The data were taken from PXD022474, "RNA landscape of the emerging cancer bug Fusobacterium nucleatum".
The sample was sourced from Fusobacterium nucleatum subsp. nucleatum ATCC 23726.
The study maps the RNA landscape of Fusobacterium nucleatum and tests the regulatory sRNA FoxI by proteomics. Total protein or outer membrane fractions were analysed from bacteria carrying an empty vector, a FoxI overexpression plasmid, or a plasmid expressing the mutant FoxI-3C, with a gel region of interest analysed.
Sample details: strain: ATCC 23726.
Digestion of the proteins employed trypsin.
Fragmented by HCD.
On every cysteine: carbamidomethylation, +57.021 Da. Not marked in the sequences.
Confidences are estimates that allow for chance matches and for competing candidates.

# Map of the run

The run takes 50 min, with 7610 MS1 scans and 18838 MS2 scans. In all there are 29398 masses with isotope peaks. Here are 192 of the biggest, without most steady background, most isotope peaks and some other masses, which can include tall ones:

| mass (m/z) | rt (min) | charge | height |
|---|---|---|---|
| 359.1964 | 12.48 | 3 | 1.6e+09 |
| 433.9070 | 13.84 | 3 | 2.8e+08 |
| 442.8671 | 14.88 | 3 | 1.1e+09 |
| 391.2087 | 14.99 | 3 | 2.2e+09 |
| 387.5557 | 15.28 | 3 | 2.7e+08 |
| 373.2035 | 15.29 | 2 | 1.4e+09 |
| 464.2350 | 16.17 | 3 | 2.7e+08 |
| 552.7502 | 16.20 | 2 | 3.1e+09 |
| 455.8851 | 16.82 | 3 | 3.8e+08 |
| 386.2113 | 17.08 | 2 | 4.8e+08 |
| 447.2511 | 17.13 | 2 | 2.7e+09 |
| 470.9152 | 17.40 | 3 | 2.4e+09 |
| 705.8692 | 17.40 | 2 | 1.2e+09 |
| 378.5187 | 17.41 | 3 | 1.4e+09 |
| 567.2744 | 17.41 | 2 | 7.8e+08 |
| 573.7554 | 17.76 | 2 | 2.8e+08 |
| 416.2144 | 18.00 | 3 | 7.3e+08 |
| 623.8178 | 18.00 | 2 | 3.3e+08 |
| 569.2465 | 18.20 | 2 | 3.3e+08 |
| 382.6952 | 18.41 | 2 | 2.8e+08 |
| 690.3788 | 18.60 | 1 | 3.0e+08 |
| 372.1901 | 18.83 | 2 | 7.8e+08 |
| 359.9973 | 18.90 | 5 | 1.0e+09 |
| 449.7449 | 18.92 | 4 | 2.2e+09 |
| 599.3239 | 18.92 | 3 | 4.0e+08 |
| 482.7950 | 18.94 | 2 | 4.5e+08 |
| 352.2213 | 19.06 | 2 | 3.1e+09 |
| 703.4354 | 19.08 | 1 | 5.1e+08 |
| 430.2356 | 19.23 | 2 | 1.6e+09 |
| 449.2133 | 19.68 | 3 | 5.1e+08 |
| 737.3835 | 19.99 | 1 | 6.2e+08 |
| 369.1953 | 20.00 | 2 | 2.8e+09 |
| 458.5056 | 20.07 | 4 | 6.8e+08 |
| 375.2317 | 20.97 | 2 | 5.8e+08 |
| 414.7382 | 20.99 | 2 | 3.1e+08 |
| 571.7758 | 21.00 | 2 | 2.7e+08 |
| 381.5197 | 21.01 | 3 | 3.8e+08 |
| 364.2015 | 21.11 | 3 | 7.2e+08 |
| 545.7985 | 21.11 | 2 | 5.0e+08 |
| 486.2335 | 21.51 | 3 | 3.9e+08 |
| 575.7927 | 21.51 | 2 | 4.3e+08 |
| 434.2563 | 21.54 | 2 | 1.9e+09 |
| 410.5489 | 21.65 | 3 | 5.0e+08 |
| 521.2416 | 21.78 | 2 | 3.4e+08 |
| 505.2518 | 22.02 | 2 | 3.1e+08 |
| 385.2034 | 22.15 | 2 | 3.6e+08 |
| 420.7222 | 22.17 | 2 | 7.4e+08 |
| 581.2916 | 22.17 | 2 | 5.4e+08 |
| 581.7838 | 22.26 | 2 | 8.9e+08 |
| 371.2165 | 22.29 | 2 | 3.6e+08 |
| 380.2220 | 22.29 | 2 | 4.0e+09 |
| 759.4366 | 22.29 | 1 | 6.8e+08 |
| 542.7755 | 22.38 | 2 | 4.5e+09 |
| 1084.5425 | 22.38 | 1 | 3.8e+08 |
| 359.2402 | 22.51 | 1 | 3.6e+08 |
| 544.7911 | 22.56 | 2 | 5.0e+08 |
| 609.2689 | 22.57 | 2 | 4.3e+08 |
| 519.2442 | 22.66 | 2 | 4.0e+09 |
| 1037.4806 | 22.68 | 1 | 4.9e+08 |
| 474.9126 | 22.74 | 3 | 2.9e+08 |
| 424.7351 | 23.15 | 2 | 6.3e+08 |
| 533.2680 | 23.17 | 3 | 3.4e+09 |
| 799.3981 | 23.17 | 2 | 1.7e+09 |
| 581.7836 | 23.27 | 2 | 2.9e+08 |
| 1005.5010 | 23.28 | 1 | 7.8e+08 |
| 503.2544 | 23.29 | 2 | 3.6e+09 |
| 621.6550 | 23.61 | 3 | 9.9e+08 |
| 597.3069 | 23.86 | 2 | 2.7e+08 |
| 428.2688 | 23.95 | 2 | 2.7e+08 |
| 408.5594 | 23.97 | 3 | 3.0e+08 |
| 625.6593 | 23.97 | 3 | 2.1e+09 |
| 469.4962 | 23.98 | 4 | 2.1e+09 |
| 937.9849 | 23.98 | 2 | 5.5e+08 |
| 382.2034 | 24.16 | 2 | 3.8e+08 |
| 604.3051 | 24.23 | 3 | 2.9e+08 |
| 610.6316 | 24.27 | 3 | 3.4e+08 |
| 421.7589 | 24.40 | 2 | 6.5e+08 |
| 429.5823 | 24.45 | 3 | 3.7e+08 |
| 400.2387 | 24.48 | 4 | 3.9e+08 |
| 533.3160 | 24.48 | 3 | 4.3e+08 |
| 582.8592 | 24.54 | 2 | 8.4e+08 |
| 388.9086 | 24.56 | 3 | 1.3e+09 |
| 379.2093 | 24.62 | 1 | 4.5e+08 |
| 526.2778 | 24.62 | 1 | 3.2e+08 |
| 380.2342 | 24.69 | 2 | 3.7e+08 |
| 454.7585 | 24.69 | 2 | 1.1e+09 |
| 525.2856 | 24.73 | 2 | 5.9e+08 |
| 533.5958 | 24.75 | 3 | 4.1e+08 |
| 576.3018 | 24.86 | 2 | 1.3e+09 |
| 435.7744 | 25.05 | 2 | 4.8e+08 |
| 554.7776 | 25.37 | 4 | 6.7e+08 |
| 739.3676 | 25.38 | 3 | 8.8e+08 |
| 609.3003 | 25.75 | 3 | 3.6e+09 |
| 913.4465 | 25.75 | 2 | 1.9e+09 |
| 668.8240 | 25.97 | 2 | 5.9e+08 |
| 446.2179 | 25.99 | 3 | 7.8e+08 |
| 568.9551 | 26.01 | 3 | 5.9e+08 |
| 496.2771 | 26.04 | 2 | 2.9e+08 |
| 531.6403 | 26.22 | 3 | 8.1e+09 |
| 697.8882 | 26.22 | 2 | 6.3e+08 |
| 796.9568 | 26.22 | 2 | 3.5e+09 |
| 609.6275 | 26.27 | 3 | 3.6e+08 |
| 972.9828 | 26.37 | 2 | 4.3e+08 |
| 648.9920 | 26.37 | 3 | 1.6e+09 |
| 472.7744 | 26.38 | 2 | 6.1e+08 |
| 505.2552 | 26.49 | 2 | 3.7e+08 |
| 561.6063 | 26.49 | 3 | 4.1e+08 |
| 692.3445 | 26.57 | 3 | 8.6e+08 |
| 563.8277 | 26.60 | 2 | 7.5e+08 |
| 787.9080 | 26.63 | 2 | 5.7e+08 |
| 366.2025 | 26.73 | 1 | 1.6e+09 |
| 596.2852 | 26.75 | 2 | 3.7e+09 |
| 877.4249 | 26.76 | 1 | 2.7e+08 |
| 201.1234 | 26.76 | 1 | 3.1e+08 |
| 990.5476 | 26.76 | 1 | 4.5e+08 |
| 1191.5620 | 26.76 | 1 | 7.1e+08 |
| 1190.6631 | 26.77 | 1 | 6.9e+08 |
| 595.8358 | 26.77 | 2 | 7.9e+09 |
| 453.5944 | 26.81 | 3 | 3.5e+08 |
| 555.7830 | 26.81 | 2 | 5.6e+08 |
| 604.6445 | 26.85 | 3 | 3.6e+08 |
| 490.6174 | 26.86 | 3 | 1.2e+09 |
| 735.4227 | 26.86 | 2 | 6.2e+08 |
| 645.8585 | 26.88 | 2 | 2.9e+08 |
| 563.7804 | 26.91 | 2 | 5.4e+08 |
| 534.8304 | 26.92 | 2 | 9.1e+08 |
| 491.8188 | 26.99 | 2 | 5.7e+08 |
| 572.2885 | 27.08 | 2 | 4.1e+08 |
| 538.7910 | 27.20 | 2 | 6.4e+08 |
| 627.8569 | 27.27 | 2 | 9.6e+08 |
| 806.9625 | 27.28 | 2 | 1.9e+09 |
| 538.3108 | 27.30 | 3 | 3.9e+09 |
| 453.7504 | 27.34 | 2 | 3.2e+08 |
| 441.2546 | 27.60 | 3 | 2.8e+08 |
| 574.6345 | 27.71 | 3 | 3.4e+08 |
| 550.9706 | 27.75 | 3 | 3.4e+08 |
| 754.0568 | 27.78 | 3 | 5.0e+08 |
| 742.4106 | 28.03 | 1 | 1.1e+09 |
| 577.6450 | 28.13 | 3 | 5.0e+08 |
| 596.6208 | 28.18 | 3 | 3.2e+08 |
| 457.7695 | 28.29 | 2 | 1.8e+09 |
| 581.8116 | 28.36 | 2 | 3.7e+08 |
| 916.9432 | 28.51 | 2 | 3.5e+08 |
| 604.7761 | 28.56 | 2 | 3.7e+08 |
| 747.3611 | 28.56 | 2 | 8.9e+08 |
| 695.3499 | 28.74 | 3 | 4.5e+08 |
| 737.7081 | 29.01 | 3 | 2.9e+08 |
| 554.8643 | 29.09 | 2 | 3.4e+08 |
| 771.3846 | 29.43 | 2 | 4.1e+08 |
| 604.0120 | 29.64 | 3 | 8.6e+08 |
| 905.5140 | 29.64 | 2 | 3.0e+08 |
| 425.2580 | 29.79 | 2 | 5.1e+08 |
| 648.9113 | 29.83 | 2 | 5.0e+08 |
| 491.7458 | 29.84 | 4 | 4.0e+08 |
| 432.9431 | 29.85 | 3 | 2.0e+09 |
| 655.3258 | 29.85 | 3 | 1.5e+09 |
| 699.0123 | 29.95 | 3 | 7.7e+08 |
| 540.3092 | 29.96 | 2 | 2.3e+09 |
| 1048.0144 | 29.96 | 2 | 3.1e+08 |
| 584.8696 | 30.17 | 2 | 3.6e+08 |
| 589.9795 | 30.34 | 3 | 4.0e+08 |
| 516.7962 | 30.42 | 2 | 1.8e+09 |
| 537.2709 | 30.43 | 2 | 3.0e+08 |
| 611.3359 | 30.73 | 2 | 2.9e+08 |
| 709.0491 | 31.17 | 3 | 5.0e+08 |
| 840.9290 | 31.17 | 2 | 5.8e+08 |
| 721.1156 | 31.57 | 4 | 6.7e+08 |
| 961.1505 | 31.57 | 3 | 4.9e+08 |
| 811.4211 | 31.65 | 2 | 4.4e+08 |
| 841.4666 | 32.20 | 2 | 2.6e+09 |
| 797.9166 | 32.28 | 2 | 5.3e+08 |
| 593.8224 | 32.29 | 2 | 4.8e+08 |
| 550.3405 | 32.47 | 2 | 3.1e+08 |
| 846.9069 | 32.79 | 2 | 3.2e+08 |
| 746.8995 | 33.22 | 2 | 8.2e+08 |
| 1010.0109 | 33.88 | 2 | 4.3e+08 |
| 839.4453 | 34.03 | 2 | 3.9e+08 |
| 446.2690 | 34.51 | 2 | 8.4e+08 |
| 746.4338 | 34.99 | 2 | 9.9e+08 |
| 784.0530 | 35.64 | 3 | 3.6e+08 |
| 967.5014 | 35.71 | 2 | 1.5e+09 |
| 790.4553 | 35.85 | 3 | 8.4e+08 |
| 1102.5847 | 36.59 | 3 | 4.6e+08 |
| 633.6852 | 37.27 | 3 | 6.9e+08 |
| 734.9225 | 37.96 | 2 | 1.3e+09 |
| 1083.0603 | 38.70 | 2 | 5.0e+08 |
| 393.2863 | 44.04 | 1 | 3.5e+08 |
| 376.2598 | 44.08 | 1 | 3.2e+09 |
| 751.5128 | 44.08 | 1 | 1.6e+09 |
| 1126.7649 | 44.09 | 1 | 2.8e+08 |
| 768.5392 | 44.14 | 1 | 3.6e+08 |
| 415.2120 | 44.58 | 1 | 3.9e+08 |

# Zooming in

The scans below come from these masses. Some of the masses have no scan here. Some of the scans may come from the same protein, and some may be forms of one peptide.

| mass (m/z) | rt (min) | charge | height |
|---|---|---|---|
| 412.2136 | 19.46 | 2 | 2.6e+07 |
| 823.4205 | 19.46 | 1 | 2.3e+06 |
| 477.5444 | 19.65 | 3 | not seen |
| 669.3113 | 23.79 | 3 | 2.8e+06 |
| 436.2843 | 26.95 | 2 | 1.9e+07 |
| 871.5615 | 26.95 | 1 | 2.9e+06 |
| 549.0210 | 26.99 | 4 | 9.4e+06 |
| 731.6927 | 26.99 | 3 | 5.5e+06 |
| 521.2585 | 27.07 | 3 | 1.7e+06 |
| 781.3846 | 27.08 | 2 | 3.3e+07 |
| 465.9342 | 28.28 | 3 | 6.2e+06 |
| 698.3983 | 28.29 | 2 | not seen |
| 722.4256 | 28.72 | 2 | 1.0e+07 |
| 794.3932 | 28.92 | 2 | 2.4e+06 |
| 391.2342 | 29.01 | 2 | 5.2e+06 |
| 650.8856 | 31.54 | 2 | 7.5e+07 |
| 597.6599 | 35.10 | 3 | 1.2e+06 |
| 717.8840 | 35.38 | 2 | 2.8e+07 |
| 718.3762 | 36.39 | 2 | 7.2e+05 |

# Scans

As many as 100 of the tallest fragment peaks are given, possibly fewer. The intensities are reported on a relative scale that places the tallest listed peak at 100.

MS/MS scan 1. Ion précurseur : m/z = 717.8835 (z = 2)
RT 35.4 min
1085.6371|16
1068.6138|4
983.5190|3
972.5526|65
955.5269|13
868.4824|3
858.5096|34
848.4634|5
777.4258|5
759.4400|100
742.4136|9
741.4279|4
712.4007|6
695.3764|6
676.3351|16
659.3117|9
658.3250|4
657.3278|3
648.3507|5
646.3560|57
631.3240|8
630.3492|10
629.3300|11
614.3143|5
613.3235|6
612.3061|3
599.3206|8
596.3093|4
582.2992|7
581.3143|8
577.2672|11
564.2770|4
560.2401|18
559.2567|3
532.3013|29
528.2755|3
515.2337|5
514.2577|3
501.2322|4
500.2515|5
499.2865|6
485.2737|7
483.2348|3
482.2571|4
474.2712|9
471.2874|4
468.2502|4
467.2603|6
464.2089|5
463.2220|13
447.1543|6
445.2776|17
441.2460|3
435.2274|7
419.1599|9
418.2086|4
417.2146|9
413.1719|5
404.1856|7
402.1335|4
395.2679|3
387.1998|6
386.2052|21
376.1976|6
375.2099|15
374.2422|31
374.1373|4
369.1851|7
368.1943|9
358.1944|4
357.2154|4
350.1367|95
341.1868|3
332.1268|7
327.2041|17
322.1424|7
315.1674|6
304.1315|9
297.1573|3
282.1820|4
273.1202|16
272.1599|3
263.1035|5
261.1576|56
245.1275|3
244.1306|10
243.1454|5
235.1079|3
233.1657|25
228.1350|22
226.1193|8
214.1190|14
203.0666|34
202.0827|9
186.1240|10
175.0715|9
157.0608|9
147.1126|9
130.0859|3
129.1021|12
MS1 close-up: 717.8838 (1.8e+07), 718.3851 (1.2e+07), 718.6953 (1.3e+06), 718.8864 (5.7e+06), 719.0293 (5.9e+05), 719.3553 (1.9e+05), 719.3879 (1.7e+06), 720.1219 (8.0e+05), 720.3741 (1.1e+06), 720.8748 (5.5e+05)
Peptide: SDFLNVINSALNK (99%)
Source protein: Phosphoribosylamine--glycine ligase (purD, Q8REV7)
Annotation: 147.1126 (y(1)); 261.1576 (y(2)); 374.2422 (y(3)); 445.2776 (y(4)); 646.3560 (y(6)); 759.4400 (y(7)); 858.5096 (y(8)); 972.5526 (y(9)); 1085.6371 (y(10)); 203.0666 (b(2)); 350.1367 (b(3)); 463.2220 (b(4)); 577.2672 (b(5)); 676.3351 (b(6)); 129.1021 (y(1)-H2O); 130.0859 (y(1)-NH3); 243.1454 (y(2)-H2O); 244.1306 (y(2)-NH3); 357.2154 (y(3)-NH3); 629.3300 (y(6)-NH3); 315.1674 (y(6)-NH3++); 741.4279 (y(7)-H2O); 742.4136 (y(7)-NH3); 955.5269 (y(9)-NH3); 1068.6138 (y(10)-NH3); 332.1268 (b(3)-H2O); 559.2567 (b(5)-H2O); 560.2401 (b(5)-NH3); 658.3250 (b(6)-H2O); 659.3117 (b(6)-NH3); 175.0715 (a(2)); 322.1424 (a(3)); 435.2274 (a(4)); 186.1240 (int NV-CO); 202.0827 (int NS); 214.1190 (int NV); 228.1350 (int LN); 235.1079 (int DF-CO); 263.1035 (int DF); 272.1599 (int SAL); 273.1202 (int NSA); 327.2041 (int LNV); 386.2052 (int INSA); 441.2460 (int NVIN); 474.2712 (int FLNV)

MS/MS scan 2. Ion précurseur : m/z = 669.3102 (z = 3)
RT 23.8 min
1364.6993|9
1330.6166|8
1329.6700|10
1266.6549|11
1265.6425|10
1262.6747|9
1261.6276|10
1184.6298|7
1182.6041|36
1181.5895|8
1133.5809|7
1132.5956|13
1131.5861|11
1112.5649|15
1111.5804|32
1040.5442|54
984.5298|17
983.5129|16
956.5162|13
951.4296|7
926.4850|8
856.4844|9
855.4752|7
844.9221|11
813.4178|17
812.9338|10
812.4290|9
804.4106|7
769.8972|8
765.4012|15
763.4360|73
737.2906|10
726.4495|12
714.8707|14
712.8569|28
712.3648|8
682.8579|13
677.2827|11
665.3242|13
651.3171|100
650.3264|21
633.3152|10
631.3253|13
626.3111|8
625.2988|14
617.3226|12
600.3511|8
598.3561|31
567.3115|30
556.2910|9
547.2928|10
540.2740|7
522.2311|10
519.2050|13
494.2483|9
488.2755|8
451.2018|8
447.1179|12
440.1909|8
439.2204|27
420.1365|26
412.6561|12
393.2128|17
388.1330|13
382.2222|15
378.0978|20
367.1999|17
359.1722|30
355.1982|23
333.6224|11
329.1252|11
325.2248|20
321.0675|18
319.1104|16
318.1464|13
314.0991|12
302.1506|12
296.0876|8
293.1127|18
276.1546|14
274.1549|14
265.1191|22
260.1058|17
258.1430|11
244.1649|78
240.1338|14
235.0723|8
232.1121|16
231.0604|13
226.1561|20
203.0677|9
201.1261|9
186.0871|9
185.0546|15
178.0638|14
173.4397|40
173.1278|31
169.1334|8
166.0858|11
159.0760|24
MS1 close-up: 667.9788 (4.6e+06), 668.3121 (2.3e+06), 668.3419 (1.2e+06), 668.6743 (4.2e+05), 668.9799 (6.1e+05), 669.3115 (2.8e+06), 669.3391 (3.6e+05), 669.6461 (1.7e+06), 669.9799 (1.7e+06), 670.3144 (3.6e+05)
Peptide: SACCVVM(+15.99)AAGGYPVKYEK (99%)
Source protein: Phosphoribosylamine--glycine ligase (purD, Q8REV7)
Annotation: 276.1546 (y(2)); 439.2204 (y(3)); 567.3115 (y(4)); 763.4360 (y(6)); 382.2222 (y(6)++); 926.4850 (y(7)); 983.5129 (y(8)); 1040.5442 (y(9)); 1111.5804 (y(10)); 556.2910 (y(10)++); 1182.6041 (y(11)); 1329.6700 (y(12)); 665.3242 (y(12)++); 714.8707 (y(13)++); 159.0760 (b(2)); 319.1104 (b(3)); 677.2827 (b(6)); 258.1430 (y(2)-H2O); 547.2928 (y(10)-H2O++); 951.4296 (y(17)-NH3++); 186.0871 (int AGG); 318.1464 (int VM(+15.99)A); 325.2248 (int PVK); 359.1722 (int CVV); 420.1365 (int CCV); 519.2050 (int CCVV)

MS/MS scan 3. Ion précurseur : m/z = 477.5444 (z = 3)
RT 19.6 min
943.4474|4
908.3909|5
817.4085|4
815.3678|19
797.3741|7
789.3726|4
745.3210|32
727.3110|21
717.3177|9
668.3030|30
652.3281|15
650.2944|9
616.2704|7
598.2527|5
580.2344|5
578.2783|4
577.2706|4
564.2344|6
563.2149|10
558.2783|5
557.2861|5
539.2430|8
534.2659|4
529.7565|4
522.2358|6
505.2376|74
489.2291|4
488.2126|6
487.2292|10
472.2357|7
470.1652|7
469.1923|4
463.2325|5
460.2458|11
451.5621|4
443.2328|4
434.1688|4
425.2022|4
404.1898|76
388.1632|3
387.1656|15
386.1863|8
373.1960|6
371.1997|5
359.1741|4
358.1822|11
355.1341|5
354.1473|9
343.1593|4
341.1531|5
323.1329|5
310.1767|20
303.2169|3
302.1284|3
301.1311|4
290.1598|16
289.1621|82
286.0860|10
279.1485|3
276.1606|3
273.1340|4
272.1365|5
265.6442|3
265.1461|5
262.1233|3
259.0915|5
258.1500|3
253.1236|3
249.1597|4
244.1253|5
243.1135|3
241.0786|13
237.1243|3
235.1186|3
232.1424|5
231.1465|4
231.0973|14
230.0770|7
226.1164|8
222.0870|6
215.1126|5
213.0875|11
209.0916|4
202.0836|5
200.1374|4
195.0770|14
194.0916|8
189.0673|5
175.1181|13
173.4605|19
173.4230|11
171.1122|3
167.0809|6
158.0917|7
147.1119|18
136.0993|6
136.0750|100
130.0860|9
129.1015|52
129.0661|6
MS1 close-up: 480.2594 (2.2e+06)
Peptide: EENDKFYTN(+0.98)GGR (99%)
Source protein: Phosphoribosylamine--glycine ligase (purD, Q8REV7)
Annotation: 175.1181 (y(1)); 232.1424 (y(2)); 289.1621 (y(3)); 404.1898 (y(4)); 505.2376 (y(5)); 253.1236 (y(5)++); 668.3030 (y(6)); 815.3678 (y(7)); 943.4474 (y(8)); 472.2357 (y(8)++); 529.7565 (y(9)++); 259.0915 (b(2)); 158.0917 (y(1)-NH3); 215.1126 (y(2)-NH3); 272.1365 (y(3)-NH3); 387.1656 (y(4)-NH3); 487.2292 (y(5)-H2O); 488.2126 (y(5)-NH3); 650.2944 (y(6)-H2O); 463.2325 (y(8)-H2O++); 241.0786 (b(2)-H2O); 598.2527 (b(5)-H2O); 745.3210 (b(6)-H2O); 908.3909 (b(7)-H2O); 563.2149 (b(9)-NH3++); 231.0973 (a(2)); 202.0836 (int ND-CO); 230.0770 (int ND); 136.0750 (immonium Y)

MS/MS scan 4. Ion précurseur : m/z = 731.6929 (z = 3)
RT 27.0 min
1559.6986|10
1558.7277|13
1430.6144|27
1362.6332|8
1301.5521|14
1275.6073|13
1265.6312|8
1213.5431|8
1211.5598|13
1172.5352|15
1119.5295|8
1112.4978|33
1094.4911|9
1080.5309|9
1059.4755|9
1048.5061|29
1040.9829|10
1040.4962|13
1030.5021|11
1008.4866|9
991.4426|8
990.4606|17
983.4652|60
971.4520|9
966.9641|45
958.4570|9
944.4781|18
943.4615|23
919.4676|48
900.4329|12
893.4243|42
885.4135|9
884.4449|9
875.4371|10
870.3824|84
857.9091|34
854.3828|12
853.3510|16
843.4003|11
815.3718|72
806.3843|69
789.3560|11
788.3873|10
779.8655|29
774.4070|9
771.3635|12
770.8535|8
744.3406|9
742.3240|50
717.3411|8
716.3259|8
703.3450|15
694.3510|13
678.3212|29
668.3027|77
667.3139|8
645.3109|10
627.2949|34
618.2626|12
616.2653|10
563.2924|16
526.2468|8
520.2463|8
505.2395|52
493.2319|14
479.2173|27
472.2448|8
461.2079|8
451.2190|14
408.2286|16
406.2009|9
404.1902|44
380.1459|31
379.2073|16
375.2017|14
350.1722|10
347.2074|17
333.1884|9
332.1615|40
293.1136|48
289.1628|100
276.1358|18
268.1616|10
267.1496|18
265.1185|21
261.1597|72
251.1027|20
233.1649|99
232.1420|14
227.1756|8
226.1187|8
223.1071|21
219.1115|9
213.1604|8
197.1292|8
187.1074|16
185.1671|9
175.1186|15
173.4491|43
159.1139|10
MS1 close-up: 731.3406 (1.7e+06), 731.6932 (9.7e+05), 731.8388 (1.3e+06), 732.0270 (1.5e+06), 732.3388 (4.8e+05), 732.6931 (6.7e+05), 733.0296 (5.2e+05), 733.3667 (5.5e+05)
Against scan 3, this peptide measures about 762.45 Da heavier. The peaks in common include that scan's y(1), y(2), y(3), y(4), y(5), y(6), y(7) and y(8).
Peptide: IFFAGVKEENDKFYTN(+0.98)GGR (99%)
Source protein: Phosphoribosylamine--glycine ligase (purD, Q8REV7)
Annotation: 175.1186 (y(1)); 232.1420 (y(2)); 289.1628 (y(3)); 404.1902 (y(4)); 505.2395 (y(5)); 668.3027 (y(6)); 815.3718 (y(7)); 943.4615 (y(8)); 1172.5352 (y(10)); 1430.6144 (y(12)); 1558.7277 (y(13)); 779.8655 (y(13)++); 857.9091 (y(15)++); 893.4243 (y(16)++); 966.9641 (y(17)++); 1040.4962 (y(18)++); 261.1597 (b(2)); 408.2286 (b(3)); 770.8535 (y(13)-H2O++); 958.4570 (y(17)-NH3++); 233.1649 (a(2)); 276.1358 (int FAG); 375.2017 (int FAGV); 380.1459 (int YTN(+0.98))

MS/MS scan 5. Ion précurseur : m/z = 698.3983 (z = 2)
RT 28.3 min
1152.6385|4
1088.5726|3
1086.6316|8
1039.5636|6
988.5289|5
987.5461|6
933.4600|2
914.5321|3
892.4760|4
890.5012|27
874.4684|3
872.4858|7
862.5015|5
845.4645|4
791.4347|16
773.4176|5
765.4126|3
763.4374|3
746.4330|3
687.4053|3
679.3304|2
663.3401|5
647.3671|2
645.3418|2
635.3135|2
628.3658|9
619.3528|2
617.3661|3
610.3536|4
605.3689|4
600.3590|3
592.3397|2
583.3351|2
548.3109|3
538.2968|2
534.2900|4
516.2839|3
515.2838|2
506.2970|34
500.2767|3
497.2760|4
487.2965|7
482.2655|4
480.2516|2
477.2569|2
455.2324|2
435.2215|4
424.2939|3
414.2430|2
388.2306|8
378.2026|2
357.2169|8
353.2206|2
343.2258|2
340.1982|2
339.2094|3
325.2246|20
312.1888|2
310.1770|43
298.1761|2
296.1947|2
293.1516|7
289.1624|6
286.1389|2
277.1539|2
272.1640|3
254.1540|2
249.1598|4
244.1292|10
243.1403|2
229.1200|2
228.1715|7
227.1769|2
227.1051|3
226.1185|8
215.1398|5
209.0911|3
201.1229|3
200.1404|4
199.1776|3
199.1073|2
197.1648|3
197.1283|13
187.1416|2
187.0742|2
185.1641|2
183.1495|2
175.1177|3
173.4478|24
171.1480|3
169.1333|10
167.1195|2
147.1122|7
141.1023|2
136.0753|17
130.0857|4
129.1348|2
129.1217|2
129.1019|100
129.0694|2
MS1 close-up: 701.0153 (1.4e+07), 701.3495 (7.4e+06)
Peptide: KDIGTLYVPVKY (99%)
Source protein: Phosphoribosylamine--glycine ligase (purD, Q8REV7)
Annotation: 310.1770 (y(2)); 506.2970 (y(4)); 605.3689 (y(5)); 1039.5636 (y(9)); 244.1292 (b(2)); 357.2169 (b(3)); 414.2430 (b(4)); 515.2838 (b(5)); 628.3658 (b(6)); 791.4347 (b(7)); 890.5012 (b(8)); 987.5461 (b(9)); 1086.6316 (b(10)); 293.1516 (y(2)-NH3); 226.1185 (b(2)-H2O); 227.1051 (b(2)-NH3); 339.2094 (b(3)-H2O); 497.2760 (b(5)-H2O); 610.3536 (b(6)-H2O); 773.4176 (b(7)-H2O); 872.4858 (b(8)-H2O); 763.4374 (a(7)); 862.5015 (a(8)); 286.1389 (int DIG); 325.2246 (int PVK); 378.2026 (int TLY); 424.2939 (int VPVK); 435.2215 (int GTLY); 136.0753 (immonium Y)

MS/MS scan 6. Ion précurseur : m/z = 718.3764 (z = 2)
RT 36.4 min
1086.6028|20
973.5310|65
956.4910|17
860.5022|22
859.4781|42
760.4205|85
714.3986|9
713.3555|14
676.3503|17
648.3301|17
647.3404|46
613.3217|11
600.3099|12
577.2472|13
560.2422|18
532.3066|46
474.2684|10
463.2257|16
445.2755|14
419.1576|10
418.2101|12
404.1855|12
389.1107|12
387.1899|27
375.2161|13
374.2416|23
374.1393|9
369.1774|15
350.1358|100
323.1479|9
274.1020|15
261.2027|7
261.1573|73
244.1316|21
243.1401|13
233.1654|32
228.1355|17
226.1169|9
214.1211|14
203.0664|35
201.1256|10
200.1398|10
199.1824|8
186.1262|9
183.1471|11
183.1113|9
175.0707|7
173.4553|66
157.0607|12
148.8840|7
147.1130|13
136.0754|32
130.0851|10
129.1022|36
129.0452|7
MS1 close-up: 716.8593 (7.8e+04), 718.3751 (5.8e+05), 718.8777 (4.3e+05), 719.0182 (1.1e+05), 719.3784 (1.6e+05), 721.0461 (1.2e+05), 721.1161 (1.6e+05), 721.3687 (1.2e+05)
Peptide: SDFLDVINSALNK (99%)
Source protein: Phosphoribosylamine--glycine ligase (purD, Q8REV7) (or a close relative)
Annotation: 147.1130 (y(1)); 261.1573 (y(2)); 374.2416 (y(3)); 445.2755 (y(4)); 532.3066 (y(5)); 973.5310 (y(9)); 1086.6028 (y(10)); 203.0664 (b(2)); 350.1358 (b(3)); 463.2257 (b(4)); 129.1022 (y(1)-H2O); 130.0851 (y(1)-NH3); 244.1316 (y(2)-NH3); 956.4910 (y(9)-NH3); 560.2422 (b(5)-H2O); 175.0707 (a(2))

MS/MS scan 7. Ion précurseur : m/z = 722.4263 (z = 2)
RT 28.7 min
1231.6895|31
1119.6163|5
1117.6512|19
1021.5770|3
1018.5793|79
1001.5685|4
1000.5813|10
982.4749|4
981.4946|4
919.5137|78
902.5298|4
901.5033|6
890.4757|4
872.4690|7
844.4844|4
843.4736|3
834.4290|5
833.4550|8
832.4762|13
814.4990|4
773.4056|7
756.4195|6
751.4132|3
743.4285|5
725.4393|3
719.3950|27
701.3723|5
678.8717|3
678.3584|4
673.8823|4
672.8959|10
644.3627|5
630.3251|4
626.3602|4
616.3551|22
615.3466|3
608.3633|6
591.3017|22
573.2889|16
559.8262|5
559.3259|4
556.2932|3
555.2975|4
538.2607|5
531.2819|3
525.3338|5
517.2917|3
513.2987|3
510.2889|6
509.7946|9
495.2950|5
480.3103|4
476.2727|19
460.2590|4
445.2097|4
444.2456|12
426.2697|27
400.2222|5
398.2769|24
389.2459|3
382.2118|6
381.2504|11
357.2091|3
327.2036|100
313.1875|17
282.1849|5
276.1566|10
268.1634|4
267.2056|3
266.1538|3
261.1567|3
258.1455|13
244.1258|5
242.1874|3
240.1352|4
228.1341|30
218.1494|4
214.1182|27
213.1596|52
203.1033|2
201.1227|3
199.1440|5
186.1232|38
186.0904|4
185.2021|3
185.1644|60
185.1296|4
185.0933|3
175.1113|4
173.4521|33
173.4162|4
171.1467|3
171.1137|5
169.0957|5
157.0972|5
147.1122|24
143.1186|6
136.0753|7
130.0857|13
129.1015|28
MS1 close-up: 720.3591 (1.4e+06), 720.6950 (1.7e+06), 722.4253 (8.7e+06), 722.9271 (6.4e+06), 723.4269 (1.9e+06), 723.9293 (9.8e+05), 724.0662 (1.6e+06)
Peptide: VLNVVSIKDSLEK (99%)
Source protein: Phosphoribosylamine--glycine ligase (purD, Q8REV7)
Annotation: 147.1122 (y(1)); 276.1566 (y(2)); 389.2459 (y(3)); 476.2727 (y(4)); 591.3017 (y(5)); 719.3950 (y(6)); 832.4762 (y(7)); 919.5137 (y(8)); 460.2590 (y(8)++); 1018.5793 (y(9)); 509.7946 (y(9)++); 1117.6512 (y(10)); 559.3259 (y(10)++); 1231.6895 (y(11)); 616.3551 (y(11)++); 672.8959 (y(12)++); 213.1596 (b(2)); 327.2036 (b(3)); 426.2697 (b(4)); 525.3338 (b(5)); 129.1015 (y(1)-H2O); 130.0857 (y(1)-NH3); 258.1455 (y(2)-H2O); 573.2889 (y(5)-H2O); 701.3723 (y(6)-H2O); 901.5033 (y(8)-H2O); 1000.5813 (y(9)-H2O); 1001.5685 (y(9)-NH3); 185.1644 (a(2)); 398.2769 (a(4)); 186.1232 (int NV-CO); 199.1440 (int VV); 201.1227 (int SI); 214.1182 (int NV); 228.1341 (int LN); 242.1874 (int IK); 313.1875 (int NVV); 400.2222 (int NVVS); 444.2456 (int SIKD)

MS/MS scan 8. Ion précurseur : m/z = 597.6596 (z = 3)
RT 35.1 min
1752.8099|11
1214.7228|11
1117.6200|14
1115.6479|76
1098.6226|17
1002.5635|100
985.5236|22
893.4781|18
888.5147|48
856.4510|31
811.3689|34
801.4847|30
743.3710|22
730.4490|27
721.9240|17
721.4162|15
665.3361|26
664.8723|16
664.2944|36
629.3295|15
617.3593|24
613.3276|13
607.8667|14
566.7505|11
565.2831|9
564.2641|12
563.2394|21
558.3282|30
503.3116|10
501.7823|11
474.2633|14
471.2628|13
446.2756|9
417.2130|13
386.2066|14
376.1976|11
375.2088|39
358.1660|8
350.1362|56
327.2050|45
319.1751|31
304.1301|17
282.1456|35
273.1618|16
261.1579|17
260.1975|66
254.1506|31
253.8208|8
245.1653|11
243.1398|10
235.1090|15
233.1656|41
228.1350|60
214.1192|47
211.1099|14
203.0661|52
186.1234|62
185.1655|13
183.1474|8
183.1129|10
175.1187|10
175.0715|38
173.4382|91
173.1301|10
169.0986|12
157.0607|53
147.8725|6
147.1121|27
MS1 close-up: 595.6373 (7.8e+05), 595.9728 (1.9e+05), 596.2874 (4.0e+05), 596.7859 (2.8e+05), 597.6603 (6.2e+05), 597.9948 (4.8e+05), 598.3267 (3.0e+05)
Compared with scan 1, this peptide measures about 356.20 Da heavier. Shared peaks include scan 1's b(2), b(3) and y(1). Shifted by that mass: that scan's y(2) to 617.3593 (y(5) here), y(3) to 730.4490 (y(6) here), y(4) to 801.4847 (y(7) here), y(6) to 1002.5635 (y(9) here), y(7) to 1115.6479 (y(10) here).
Peptide: SDFLNVINSALNKDLK (99%)
Source protein: Phosphoribosylamine--glycine ligase (purD, Q8REV7)
Annotation: 147.1121 (y(1)); 260.1975 (y(2)); 503.3116 (y(4)); 617.3593 (y(5)); 730.4490 (y(6)); 801.4847 (y(7)); 888.5147 (y(8)); 1002.5635 (y(9)); 501.7823 (y(9)++); 1115.6479 (y(10)); 558.3282 (y(10)++); 1214.7228 (y(11)); 607.8667 (y(11)++); 664.8723 (y(12)++); 721.4162 (y(13)++); 203.0661 (b(2)); 350.1362 (b(3)); 985.5236 (y(9)-NH3); 1098.6226 (y(10)-NH3); 175.0715 (a(2)); 327.2050 (int LNV); 386.2066 (int INSA); 721.9240 (y(13)++ iso1)

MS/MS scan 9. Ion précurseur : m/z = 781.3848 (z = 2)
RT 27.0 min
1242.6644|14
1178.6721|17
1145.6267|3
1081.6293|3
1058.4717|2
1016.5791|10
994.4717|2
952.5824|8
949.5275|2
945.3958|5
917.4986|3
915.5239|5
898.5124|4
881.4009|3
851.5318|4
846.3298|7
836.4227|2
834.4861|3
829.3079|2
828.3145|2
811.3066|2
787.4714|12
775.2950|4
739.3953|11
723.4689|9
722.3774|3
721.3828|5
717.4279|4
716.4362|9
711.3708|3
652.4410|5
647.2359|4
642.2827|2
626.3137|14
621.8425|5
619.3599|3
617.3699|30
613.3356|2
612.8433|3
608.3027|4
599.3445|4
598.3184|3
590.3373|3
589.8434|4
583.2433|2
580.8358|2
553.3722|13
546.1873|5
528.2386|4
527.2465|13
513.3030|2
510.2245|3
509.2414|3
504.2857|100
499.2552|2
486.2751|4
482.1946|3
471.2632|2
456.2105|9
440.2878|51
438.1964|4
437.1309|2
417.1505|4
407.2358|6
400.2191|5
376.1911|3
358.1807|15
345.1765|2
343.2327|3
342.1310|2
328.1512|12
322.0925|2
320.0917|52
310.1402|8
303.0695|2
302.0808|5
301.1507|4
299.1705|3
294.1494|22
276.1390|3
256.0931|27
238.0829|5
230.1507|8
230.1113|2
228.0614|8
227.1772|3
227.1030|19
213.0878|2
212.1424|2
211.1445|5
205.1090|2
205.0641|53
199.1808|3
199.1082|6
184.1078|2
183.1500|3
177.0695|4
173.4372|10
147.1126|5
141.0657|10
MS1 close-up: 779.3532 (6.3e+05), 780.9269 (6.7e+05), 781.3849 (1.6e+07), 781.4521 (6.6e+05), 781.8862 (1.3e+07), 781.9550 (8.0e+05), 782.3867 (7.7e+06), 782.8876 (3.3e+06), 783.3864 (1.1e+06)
Peptide: M(+15.99)GDPETQAVLPLM(+15.99)K (99%)
Source protein: Phosphoribosylamine--glycine ligase (purD, Q8REV7)
Annotation: 147.1126 (y(1)); 294.1494 (y(2)); 407.2358 (y(3)); 504.2857 (y(4)); 617.3699 (y(5)); 716.4362 (y(6)); 787.4714 (y(7)); 915.5239 (y(8)); 1016.5791 (y(9)); 1145.6267 (y(10)); 1242.6644 (y(11)); 621.8425 (y(11)++); 205.0641 (b(2)); 320.0917 (b(3)); 417.1505 (b(4)); 546.1873 (b(5)); 647.2359 (b(6)); 775.2950 (b(7)); 846.3298 (b(8)); 945.3958 (b(9)); 1058.4717 (b(10)); 230.1507 (y(2)-CH4SO); 276.1390 (y(2)-H2O); 343.2327 (y(3)-CH4SO); 440.2878 (y(4)-CH4SO); 486.2751 (y(4)-H2O); 553.3722 (y(5)-CH4SO); 652.4410 (y(6)-CH4SO); 851.5318 (y(8)-CH4SO); 898.5124 (y(8)-NH3); 952.5824 (y(9)-CH4SO); 1081.6293 (y(10)-CH4SO); 1178.6721 (y(11)-CH4SO); 589.8434 (y(11)-CH4SO++); 612.8433 (y(11)-H2O++); 613.3356 (y(11)-NH3++); 141.0657 (b(2)-CH4SO); 256.0931 (b(3)-CH4SO); 302.0808 (b(3)-H2O); 828.3145 (b(8)-H2O); 829.3079 (b(8)-NH3); 881.4009 (b(9)-CH4SO); 177.0695 (a(2)); 183.1500 (int LP-CO); 199.1082 (int PE-CO); 211.1445 (int LP); 213.0878 (int DP); 227.1030 (int PE); 299.1705 (int QAV); 301.1507 (int TQA); 310.1402 (int PET-H2O); 328.1512 (int PET); 342.1310 (int DPE); 358.1807 (int PLM(+15.99)); 400.2191 (int TQAV); 456.2105 (int PETQ); 471.2632 (int LPLM(+15.99)); 527.2465 (int PETQA); 626.3137 (int PETQAV)

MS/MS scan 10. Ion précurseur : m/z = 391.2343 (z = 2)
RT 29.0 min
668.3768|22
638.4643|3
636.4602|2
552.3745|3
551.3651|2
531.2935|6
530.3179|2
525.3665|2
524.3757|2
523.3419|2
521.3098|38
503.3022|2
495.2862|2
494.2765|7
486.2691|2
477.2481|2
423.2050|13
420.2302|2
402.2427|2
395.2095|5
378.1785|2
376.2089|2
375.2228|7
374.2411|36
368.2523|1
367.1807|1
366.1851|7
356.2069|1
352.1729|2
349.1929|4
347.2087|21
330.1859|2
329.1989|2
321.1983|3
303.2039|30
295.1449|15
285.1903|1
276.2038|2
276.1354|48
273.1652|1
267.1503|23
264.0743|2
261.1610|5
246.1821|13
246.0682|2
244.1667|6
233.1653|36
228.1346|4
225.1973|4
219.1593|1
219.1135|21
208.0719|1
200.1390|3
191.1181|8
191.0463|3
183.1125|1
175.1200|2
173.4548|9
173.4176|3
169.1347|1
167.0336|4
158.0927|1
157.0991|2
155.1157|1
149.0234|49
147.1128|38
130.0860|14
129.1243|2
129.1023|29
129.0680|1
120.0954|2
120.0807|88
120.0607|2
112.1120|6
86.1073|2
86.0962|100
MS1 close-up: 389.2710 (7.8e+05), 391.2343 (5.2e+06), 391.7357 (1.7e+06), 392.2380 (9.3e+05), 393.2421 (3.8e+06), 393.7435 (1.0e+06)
Peptide: IFFAGVK (99%)
Source protein: Phosphoribosylamine--glycine ligase (purD, Q8REV7)
Annotation: 147.1128 (y(1)); 246.1821 (y(2)); 303.2039 (y(3)); 374.2411 (y(4)); 521.3098 (y(5)); 668.3768 (y(6)); 261.1610 (b(2)); 129.1023 (y(1)-H2O); 130.0860 (y(1)-NH3); 233.1653 (a(2)); 129.0680 (int AG); 157.0991 (int GV); 191.1181 (int FA-CO); 219.1135 (int FA); 228.1346 (int AGV); 267.1503 (int FF-CO); 276.1354 (int FAG); 295.1449 (int FF); 366.1851 (int FFA); 423.2050 (int FFAG); 86.0962 (immonium L/I); 120.0807 (immonium F)

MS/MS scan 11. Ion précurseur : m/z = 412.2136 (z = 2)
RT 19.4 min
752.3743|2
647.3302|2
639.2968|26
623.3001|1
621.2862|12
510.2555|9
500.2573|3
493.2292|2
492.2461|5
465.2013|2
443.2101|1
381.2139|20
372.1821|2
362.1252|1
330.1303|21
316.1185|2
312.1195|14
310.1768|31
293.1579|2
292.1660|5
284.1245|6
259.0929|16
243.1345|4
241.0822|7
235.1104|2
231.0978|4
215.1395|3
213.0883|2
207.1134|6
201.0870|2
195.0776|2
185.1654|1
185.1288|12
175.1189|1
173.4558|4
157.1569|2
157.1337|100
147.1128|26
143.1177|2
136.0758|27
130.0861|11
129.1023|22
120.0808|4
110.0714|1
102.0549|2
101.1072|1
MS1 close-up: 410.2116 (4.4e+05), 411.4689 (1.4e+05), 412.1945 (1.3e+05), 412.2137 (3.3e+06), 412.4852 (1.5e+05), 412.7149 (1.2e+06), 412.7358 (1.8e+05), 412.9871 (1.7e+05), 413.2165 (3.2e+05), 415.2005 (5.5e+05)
Peptide: AIEEAYK (99%)
Source protein: Phosphoribosylamine--glycine ligase (purD, Q8REV7)
Annotation: 147.1128 (y(1)); 310.1768 (y(2)); 381.2139 (y(3)); 510.2555 (y(4)); 639.2968 (y(5)); 752.3743 (y(6)); 185.1288 (b(2)); 443.2101 (b(4)); 129.1023 (y(1)-H2O); 130.0861 (y(1)-NH3); 292.1660 (y(2)-H2O); 492.2461 (y(4)-H2O); 493.2292 (y(4)-NH3); 621.2862 (y(5)-H2O); 157.1337 (a(2)); 201.0870 (int EA); 215.1395 (int IE-CO); 231.0978 (int EE-CO); 241.0822 (int EE-H2O); 243.1345 (int IE); 259.0929 (int EE); 312.1195 (int EEA-H2O); 330.1303 (int EEA); 101.1072 (immonium K); 102.0549 (immonium E); 136.0758 (immonium Y)

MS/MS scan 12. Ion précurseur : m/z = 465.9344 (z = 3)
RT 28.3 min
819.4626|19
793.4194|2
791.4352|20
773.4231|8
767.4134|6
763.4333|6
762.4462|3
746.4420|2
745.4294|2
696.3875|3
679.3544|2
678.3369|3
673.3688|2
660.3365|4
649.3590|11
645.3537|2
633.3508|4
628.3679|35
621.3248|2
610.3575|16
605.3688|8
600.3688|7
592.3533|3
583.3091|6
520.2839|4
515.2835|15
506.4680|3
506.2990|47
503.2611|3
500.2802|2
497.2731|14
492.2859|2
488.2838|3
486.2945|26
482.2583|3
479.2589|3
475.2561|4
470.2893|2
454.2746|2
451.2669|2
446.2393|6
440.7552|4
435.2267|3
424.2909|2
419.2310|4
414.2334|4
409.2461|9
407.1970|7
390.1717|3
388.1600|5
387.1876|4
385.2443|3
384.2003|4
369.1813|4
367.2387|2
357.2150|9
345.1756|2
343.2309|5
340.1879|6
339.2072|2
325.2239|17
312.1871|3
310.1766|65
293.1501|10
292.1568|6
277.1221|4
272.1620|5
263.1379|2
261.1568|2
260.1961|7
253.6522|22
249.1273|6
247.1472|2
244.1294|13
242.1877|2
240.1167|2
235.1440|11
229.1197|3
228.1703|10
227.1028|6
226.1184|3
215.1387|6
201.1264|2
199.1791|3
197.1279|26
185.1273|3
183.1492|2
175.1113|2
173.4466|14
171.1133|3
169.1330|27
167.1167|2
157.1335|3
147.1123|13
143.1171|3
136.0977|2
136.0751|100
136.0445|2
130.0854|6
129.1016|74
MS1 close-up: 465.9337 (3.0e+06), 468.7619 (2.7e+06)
Same neutral mass as scan 5, in a different charge state and at about the same time. Shared peaks include scan 5's b(3), b(4), b(5), b(6), b(7), y(2), y(4) and y(5).
Peptide: KDIGTLYVPVKY (99%)
Source protein: Phosphoribosylamine--glycine ligase (purD, Q8REV7)
Annotation: 310.1766 (y(2)); 409.2461 (y(3)); 506.2990 (y(4)); 253.6522 (y(4)++); 605.3688 (y(5)); 244.1294 (b(2)); 357.2150 (b(3)); 414.2334 (b(4)); 515.2835 (b(5)); 628.3679 (b(6)); 791.4352 (b(7)); 293.1501 (y(2)-NH3); 226.1184 (b(2)-H2O); 227.1028 (b(2)-NH3); 339.2072 (b(3)-H2O); 340.1879 (b(3)-NH3); 497.2731 (b(5)-H2O); 610.3575 (b(6)-H2O); 773.4231 (b(7)-H2O); 600.3688 (a(6)); 763.4333 (a(7)); 169.1330 (int VP-CO); 197.1279 (int VP); 215.1387 (int TL); 228.1703 (int VK); 229.1197 (int DI); 235.1440 (int YV-CO); 263.1379 (int YV); 272.1620 (int IGT); 325.2239 (int PVK); 385.2443 (int IGTL); 387.1876 (int DIGT); 424.2909 (int VPVK); 435.2267 (int GTLY); 136.0751 (immonium Y)
Probable second peptide in the scan: IGIYPEIK (2+), giving 147.1123 (y(1)); 171.1133 (b(2)); 260.1961 (y(2)); 486.2945 (y(4)); 649.3590 (y(5)); 762.4462 (y(6)); 819.4626 (y(7))

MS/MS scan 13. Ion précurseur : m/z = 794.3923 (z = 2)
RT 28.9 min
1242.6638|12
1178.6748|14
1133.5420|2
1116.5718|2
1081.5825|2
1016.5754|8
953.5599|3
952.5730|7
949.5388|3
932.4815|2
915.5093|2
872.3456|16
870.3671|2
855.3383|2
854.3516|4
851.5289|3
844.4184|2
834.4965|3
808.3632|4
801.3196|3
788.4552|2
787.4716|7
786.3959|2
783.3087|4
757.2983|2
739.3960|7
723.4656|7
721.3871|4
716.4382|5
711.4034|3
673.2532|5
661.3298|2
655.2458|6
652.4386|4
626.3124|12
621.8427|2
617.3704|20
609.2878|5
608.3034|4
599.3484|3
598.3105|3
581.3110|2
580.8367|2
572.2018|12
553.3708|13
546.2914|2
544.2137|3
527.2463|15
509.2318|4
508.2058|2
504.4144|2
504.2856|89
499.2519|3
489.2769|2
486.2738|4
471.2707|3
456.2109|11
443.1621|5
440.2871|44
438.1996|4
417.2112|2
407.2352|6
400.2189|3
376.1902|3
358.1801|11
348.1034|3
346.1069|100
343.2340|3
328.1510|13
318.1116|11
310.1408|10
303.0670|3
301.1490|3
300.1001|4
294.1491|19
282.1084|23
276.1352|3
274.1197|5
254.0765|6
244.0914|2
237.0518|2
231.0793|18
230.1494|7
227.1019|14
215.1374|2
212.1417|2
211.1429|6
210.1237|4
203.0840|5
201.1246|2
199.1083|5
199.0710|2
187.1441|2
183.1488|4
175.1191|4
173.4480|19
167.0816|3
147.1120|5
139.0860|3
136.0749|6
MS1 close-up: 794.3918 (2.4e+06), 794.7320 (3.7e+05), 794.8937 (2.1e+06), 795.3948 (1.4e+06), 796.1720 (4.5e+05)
Relative to scan 9, the neutral mass is about 26.01 Da heavier. Recurring here: scan 9's y(3), y(4), y(5), y(6), y(7), y(9), y(11) and y(11)++. Moved by the same mass: scan 9's b(2) to 231.0793, b(3) to 346.1069, b(4) to 443.1621, b(5) to 572.2018, b(6) to 673.2532.
Peptide: (+42.01)-MGDPETQAVLPLM(+15.99)K (90%)
Source protein: Phosphoribosylamine--glycine ligase (purD, Q8REV7)
Annotation: 147.1120 (y(1)); 294.1491 (y(2)); 407.2352 (y(3)); 504.2856 (y(4)); 617.3704 (y(5)); 716.4382 (y(6)); 787.4716 (y(7)); 1016.5754 (y(9)); 1242.6638 (y(11)); 621.8427 (y(11)++); 231.0793 (b(2)); 346.1069 (b(3)); 443.1621 (b(4)); 572.2018 (b(5)); 673.2532 (b(6)); 801.3196 (b(7)); 872.3456 (b(8)); 230.1494 (y(2)-CH4SO); 343.2340 (y(3)-CH4SO); 440.2871 (y(4)-CH4SO); 486.2738 (y(4)-H2O); 553.3708 (y(5)-CH4SO); 652.4386 (y(6)-CH4SO); 1178.6748 (y(11)-CH4SO); 655.2458 (b(6)-H2O); 783.3087 (b(7)-H2O); 854.3516 (b(8)-H2O); 203.0840 (a(2)); 318.1116 (a(3)); 183.1488 (int LP-CO); 199.1083 (int PE-CO); 211.1429 (int LP); 227.1019 (int PE); 301.1490 (int TQA); 310.1408 (int PET-H2O); 328.1510 (int PET); 358.1801 (int PLM(+15.99)); 400.2189 (int TQAV); 456.2109 (int PETQ); 527.2463 (int PETQA); 626.3124 (int PETQAV)

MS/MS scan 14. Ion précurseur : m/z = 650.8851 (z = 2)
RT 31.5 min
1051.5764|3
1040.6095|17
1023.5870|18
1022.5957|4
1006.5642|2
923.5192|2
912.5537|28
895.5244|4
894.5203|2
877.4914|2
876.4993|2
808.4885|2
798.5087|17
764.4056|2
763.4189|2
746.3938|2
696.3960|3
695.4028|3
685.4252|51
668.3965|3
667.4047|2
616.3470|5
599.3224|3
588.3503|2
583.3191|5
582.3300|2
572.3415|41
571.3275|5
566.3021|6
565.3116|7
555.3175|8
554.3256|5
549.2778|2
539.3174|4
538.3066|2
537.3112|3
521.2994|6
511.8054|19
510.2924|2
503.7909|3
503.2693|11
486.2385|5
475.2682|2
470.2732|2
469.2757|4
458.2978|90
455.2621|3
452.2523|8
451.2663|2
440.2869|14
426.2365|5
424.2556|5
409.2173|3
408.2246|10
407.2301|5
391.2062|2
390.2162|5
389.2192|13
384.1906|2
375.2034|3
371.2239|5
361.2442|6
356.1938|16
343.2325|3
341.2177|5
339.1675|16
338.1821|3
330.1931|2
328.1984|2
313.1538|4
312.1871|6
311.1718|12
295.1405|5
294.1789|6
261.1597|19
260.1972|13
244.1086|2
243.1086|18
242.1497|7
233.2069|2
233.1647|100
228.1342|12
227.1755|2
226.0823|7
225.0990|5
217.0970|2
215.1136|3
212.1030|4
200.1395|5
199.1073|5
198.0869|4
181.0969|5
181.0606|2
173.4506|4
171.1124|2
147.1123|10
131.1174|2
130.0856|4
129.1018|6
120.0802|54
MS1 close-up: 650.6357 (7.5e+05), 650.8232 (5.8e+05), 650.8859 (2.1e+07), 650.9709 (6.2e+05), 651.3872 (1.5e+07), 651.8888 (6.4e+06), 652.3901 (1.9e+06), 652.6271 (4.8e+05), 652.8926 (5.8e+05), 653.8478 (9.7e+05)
Peptide: FIQNILNPTLK (99%)
Source protein: Phosphoribosylamine--glycine ligase (purD, Q8REV7)
Annotation: 147.1123 (y(1)); 260.1972 (y(2)); 361.2442 (y(3)); 458.2978 (y(4)); 572.3415 (y(5)); 685.4252 (y(6)); 798.5087 (y(7)); 912.5537 (y(8)); 1040.6095 (y(9)); 261.1597 (b(2)); 389.2192 (b(3)); 616.3470 (b(5)); 129.1018 (y(1)-H2O); 130.0856 (y(1)-NH3); 343.2325 (y(3)-H2O); 440.2869 (y(4)-H2O); 554.3256 (y(5)-H2O); 555.3175 (y(5)-NH3); 668.3965 (y(6)-NH3); 895.5244 (y(8)-NH3); 1022.5957 (y(9)-H2O); 1023.5870 (y(9)-NH3); 511.8054 (y(9)-H2O++); 486.2385 (b(4)-NH3); 599.3224 (b(5)-NH3); 233.1647 (a(2)); 588.3503 (a(5)); 171.1124 (int PT-CO); 181.0969 (int PT-H2O); 199.1073 (int PT); 200.1395 (int NI-CO); 212.1030 (int NP); 215.1136 (int QN-CO); 227.1755 (int IL); 228.1342 (int NI); 242.1497 (int IQ); 243.1086 (int QN); 295.1405 (int NPT-H2O); 313.1538 (int NPT); 341.2177 (int NIL); 356.1938 (int IQN); 426.2365 (int LNPT); 455.2621 (int NILN); 469.2757 (int IQNI); 120.0802 (immonium F)

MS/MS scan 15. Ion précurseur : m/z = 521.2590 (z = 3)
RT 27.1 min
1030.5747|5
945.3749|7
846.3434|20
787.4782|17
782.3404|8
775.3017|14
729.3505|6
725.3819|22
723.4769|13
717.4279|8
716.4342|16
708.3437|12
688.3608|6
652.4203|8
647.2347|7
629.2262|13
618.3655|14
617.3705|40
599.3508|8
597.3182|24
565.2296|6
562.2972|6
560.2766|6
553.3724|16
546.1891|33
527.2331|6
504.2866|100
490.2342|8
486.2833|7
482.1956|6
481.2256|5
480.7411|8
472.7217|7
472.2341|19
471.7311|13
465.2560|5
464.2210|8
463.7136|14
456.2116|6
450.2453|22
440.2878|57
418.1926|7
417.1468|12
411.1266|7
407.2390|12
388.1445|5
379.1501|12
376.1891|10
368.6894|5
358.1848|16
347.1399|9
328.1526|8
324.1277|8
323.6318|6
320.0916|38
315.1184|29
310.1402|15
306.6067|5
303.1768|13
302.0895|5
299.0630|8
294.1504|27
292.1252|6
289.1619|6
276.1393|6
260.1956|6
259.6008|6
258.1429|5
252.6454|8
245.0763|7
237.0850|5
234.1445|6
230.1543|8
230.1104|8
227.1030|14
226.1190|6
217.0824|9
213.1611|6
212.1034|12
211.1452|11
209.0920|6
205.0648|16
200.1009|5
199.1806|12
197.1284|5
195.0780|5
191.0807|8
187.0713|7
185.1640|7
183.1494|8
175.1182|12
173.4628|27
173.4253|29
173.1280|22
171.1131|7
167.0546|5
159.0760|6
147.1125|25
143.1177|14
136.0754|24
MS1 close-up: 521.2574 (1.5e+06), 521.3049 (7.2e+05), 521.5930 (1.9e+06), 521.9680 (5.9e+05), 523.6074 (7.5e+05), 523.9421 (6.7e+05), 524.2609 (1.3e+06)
Same neutral mass as scan 9, at another charge and at about the same time. The peaks in common include scan 9's b(8), y(1), y(2), y(3), y(4), y(5), y(6) and y(7).
Peptide: M(+15.99)GDPETQAVLPLM(+15.99)K (99%)
Source protein: Phosphoribosylamine--glycine ligase (purD, Q8REV7)
Annotation: 147.1125 (y(1)); 294.1504 (y(2)); 407.2390 (y(3)); 504.2866 (y(4)); 252.6454 (y(4)++); 617.3705 (y(5)); 716.4342 (y(6)); 787.4782 (y(7)); 205.0648 (b(2)); 320.0916 (b(3)); 417.1468 (b(4)); 546.1891 (b(5)); 647.2347 (b(6)); 775.3017 (b(7)); 846.3434 (b(8)); 276.1393 (y(2)-H2O); 440.2878 (y(4)-CH4SO); 553.3724 (y(5)-CH4SO); 723.4769 (y(7)-CH4SO); 629.2262 (b(6)-H2O); 310.1402 (int PET-H2O); 328.1526 (int PET); 456.2116 (int PETQ)

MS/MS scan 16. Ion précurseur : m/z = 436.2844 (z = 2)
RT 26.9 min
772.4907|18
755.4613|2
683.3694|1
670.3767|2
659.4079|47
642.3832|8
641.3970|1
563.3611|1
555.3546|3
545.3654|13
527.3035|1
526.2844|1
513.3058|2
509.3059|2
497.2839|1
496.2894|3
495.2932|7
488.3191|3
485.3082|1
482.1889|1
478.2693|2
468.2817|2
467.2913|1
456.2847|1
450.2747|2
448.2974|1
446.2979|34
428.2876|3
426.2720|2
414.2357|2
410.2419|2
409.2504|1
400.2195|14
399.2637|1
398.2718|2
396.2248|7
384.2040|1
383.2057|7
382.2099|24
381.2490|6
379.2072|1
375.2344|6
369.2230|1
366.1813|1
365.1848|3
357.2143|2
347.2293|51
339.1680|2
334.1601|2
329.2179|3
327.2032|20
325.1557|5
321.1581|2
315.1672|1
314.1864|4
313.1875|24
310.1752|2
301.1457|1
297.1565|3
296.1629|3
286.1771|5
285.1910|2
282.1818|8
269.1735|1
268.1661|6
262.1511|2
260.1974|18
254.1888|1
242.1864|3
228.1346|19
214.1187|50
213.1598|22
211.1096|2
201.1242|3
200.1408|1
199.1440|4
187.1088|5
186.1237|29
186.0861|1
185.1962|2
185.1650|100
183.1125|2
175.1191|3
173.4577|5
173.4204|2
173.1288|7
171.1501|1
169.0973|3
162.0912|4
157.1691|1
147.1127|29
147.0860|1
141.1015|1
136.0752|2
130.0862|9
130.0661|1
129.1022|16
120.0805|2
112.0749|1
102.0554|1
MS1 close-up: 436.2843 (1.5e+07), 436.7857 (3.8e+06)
Relative to scan 7, this peptide measures about 572.28 Da lighter. Shared peaks include that scan's b(2), b(3), b(4) and y(1). Shifted by that mass: scan 7's y(7) to 260.1974 (y(2) here), y(8) to 347.2293 (y(3) here), y(9) to 446.2979 (y(4) here), y(10) to 545.3654 (y(5) here), y(11) to 659.4079 (y(6) here).
Peptide: VLNVVSIK (99%)
Source protein: Phosphoribosylamine--glycine ligase (purD, Q8REV7)
Annotation: 147.1127 (y(1)); 260.1974 (y(2)); 347.2293 (y(3)); 446.2979 (y(4)); 545.3654 (y(5)); 659.4079 (y(6)); 772.4907 (y(7)); 213.1598 (b(2)); 327.2032 (b(3)); 426.2720 (b(4)); 129.1022 (y(1)-H2O); 130.0862 (y(1)-NH3); 242.1864 (y(2)-H2O); 329.2179 (y(3)-H2O); 428.2876 (y(4)-H2O); 641.3970 (y(6)-H2O); 642.3832 (y(6)-NH3); 755.4613 (y(7)-NH3); 310.1752 (b(3)-NH3); 185.1650 (a(2)); 169.0973 (int VS-H2O); 171.1501 (int VV-CO); 173.1288 (int SI-CO); 183.1125 (int SI-H2O); 186.1237 (int NV-CO); 187.1088 (int VS); 199.1440 (int VV); 200.1408 (int LN-CO); 201.1242 (int SI); 214.1187 (int NV); 228.1346 (int LN); 268.1661 (int VVS-H2O); 286.1771 (int VVS); 313.1875 (int NVV); 399.2637 (int VVSI); 400.2195 (int NVVS)

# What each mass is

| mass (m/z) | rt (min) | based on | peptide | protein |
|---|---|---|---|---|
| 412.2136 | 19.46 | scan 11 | AIEEAYK | purD |
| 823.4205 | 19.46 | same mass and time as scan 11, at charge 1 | AIEEAYK | purD |
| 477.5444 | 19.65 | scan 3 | EENDKFYTN(+0.98)GGR | purD |
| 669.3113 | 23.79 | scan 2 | SACCVVM(+15.99)AAGGYPVKYEK | purD |
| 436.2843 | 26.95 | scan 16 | VLNVVSIK | purD |
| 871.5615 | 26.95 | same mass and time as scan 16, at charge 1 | VLNVVSIK | purD |
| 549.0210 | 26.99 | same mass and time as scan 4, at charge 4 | IFFAGVKEENDKFYTN(+0.98)GGR | purD |
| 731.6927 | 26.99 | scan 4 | IFFAGVKEENDKFYTN(+0.98)GGR | purD |
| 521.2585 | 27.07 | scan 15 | M(+15.99)GDPETQAVLPLM(+15.99)K | purD |
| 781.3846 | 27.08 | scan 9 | M(+15.99)GDPETQAVLPLM(+15.99)K | purD |
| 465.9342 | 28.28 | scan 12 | KDIGTLYVPVKY | purD |
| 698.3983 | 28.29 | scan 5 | KDIGTLYVPVKY | purD |
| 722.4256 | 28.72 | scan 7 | VLNVVSIKDSLEK | purD |
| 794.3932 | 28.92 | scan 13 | (+42.01)-MGDPETQAVLPLM(+15.99)K | purD |
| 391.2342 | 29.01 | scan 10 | IFFAGVK | purD |
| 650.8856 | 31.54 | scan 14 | FIQNILNPTLK | purD |
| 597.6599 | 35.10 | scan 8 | SDFLNVINSALNKDLK | purD |
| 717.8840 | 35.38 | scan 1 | SDFLNVINSALNK | purD |
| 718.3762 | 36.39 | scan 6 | SDFLDVINSALNK | purD (or a close relative) |

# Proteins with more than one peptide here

- Scans 1, 2, 3, 4, 5, 6, 7, 8, 9, 10, 11, 12, 13, 14, 15 and 16: 13 peptides of Phosphoribosylamine--glycine ligase (purD, Q8REV7). These scans cover residues 245-255, 288-317, 327-344, 363-401 and 415-426 of its 426 residues. 1 of the peptides could also come from a close relative.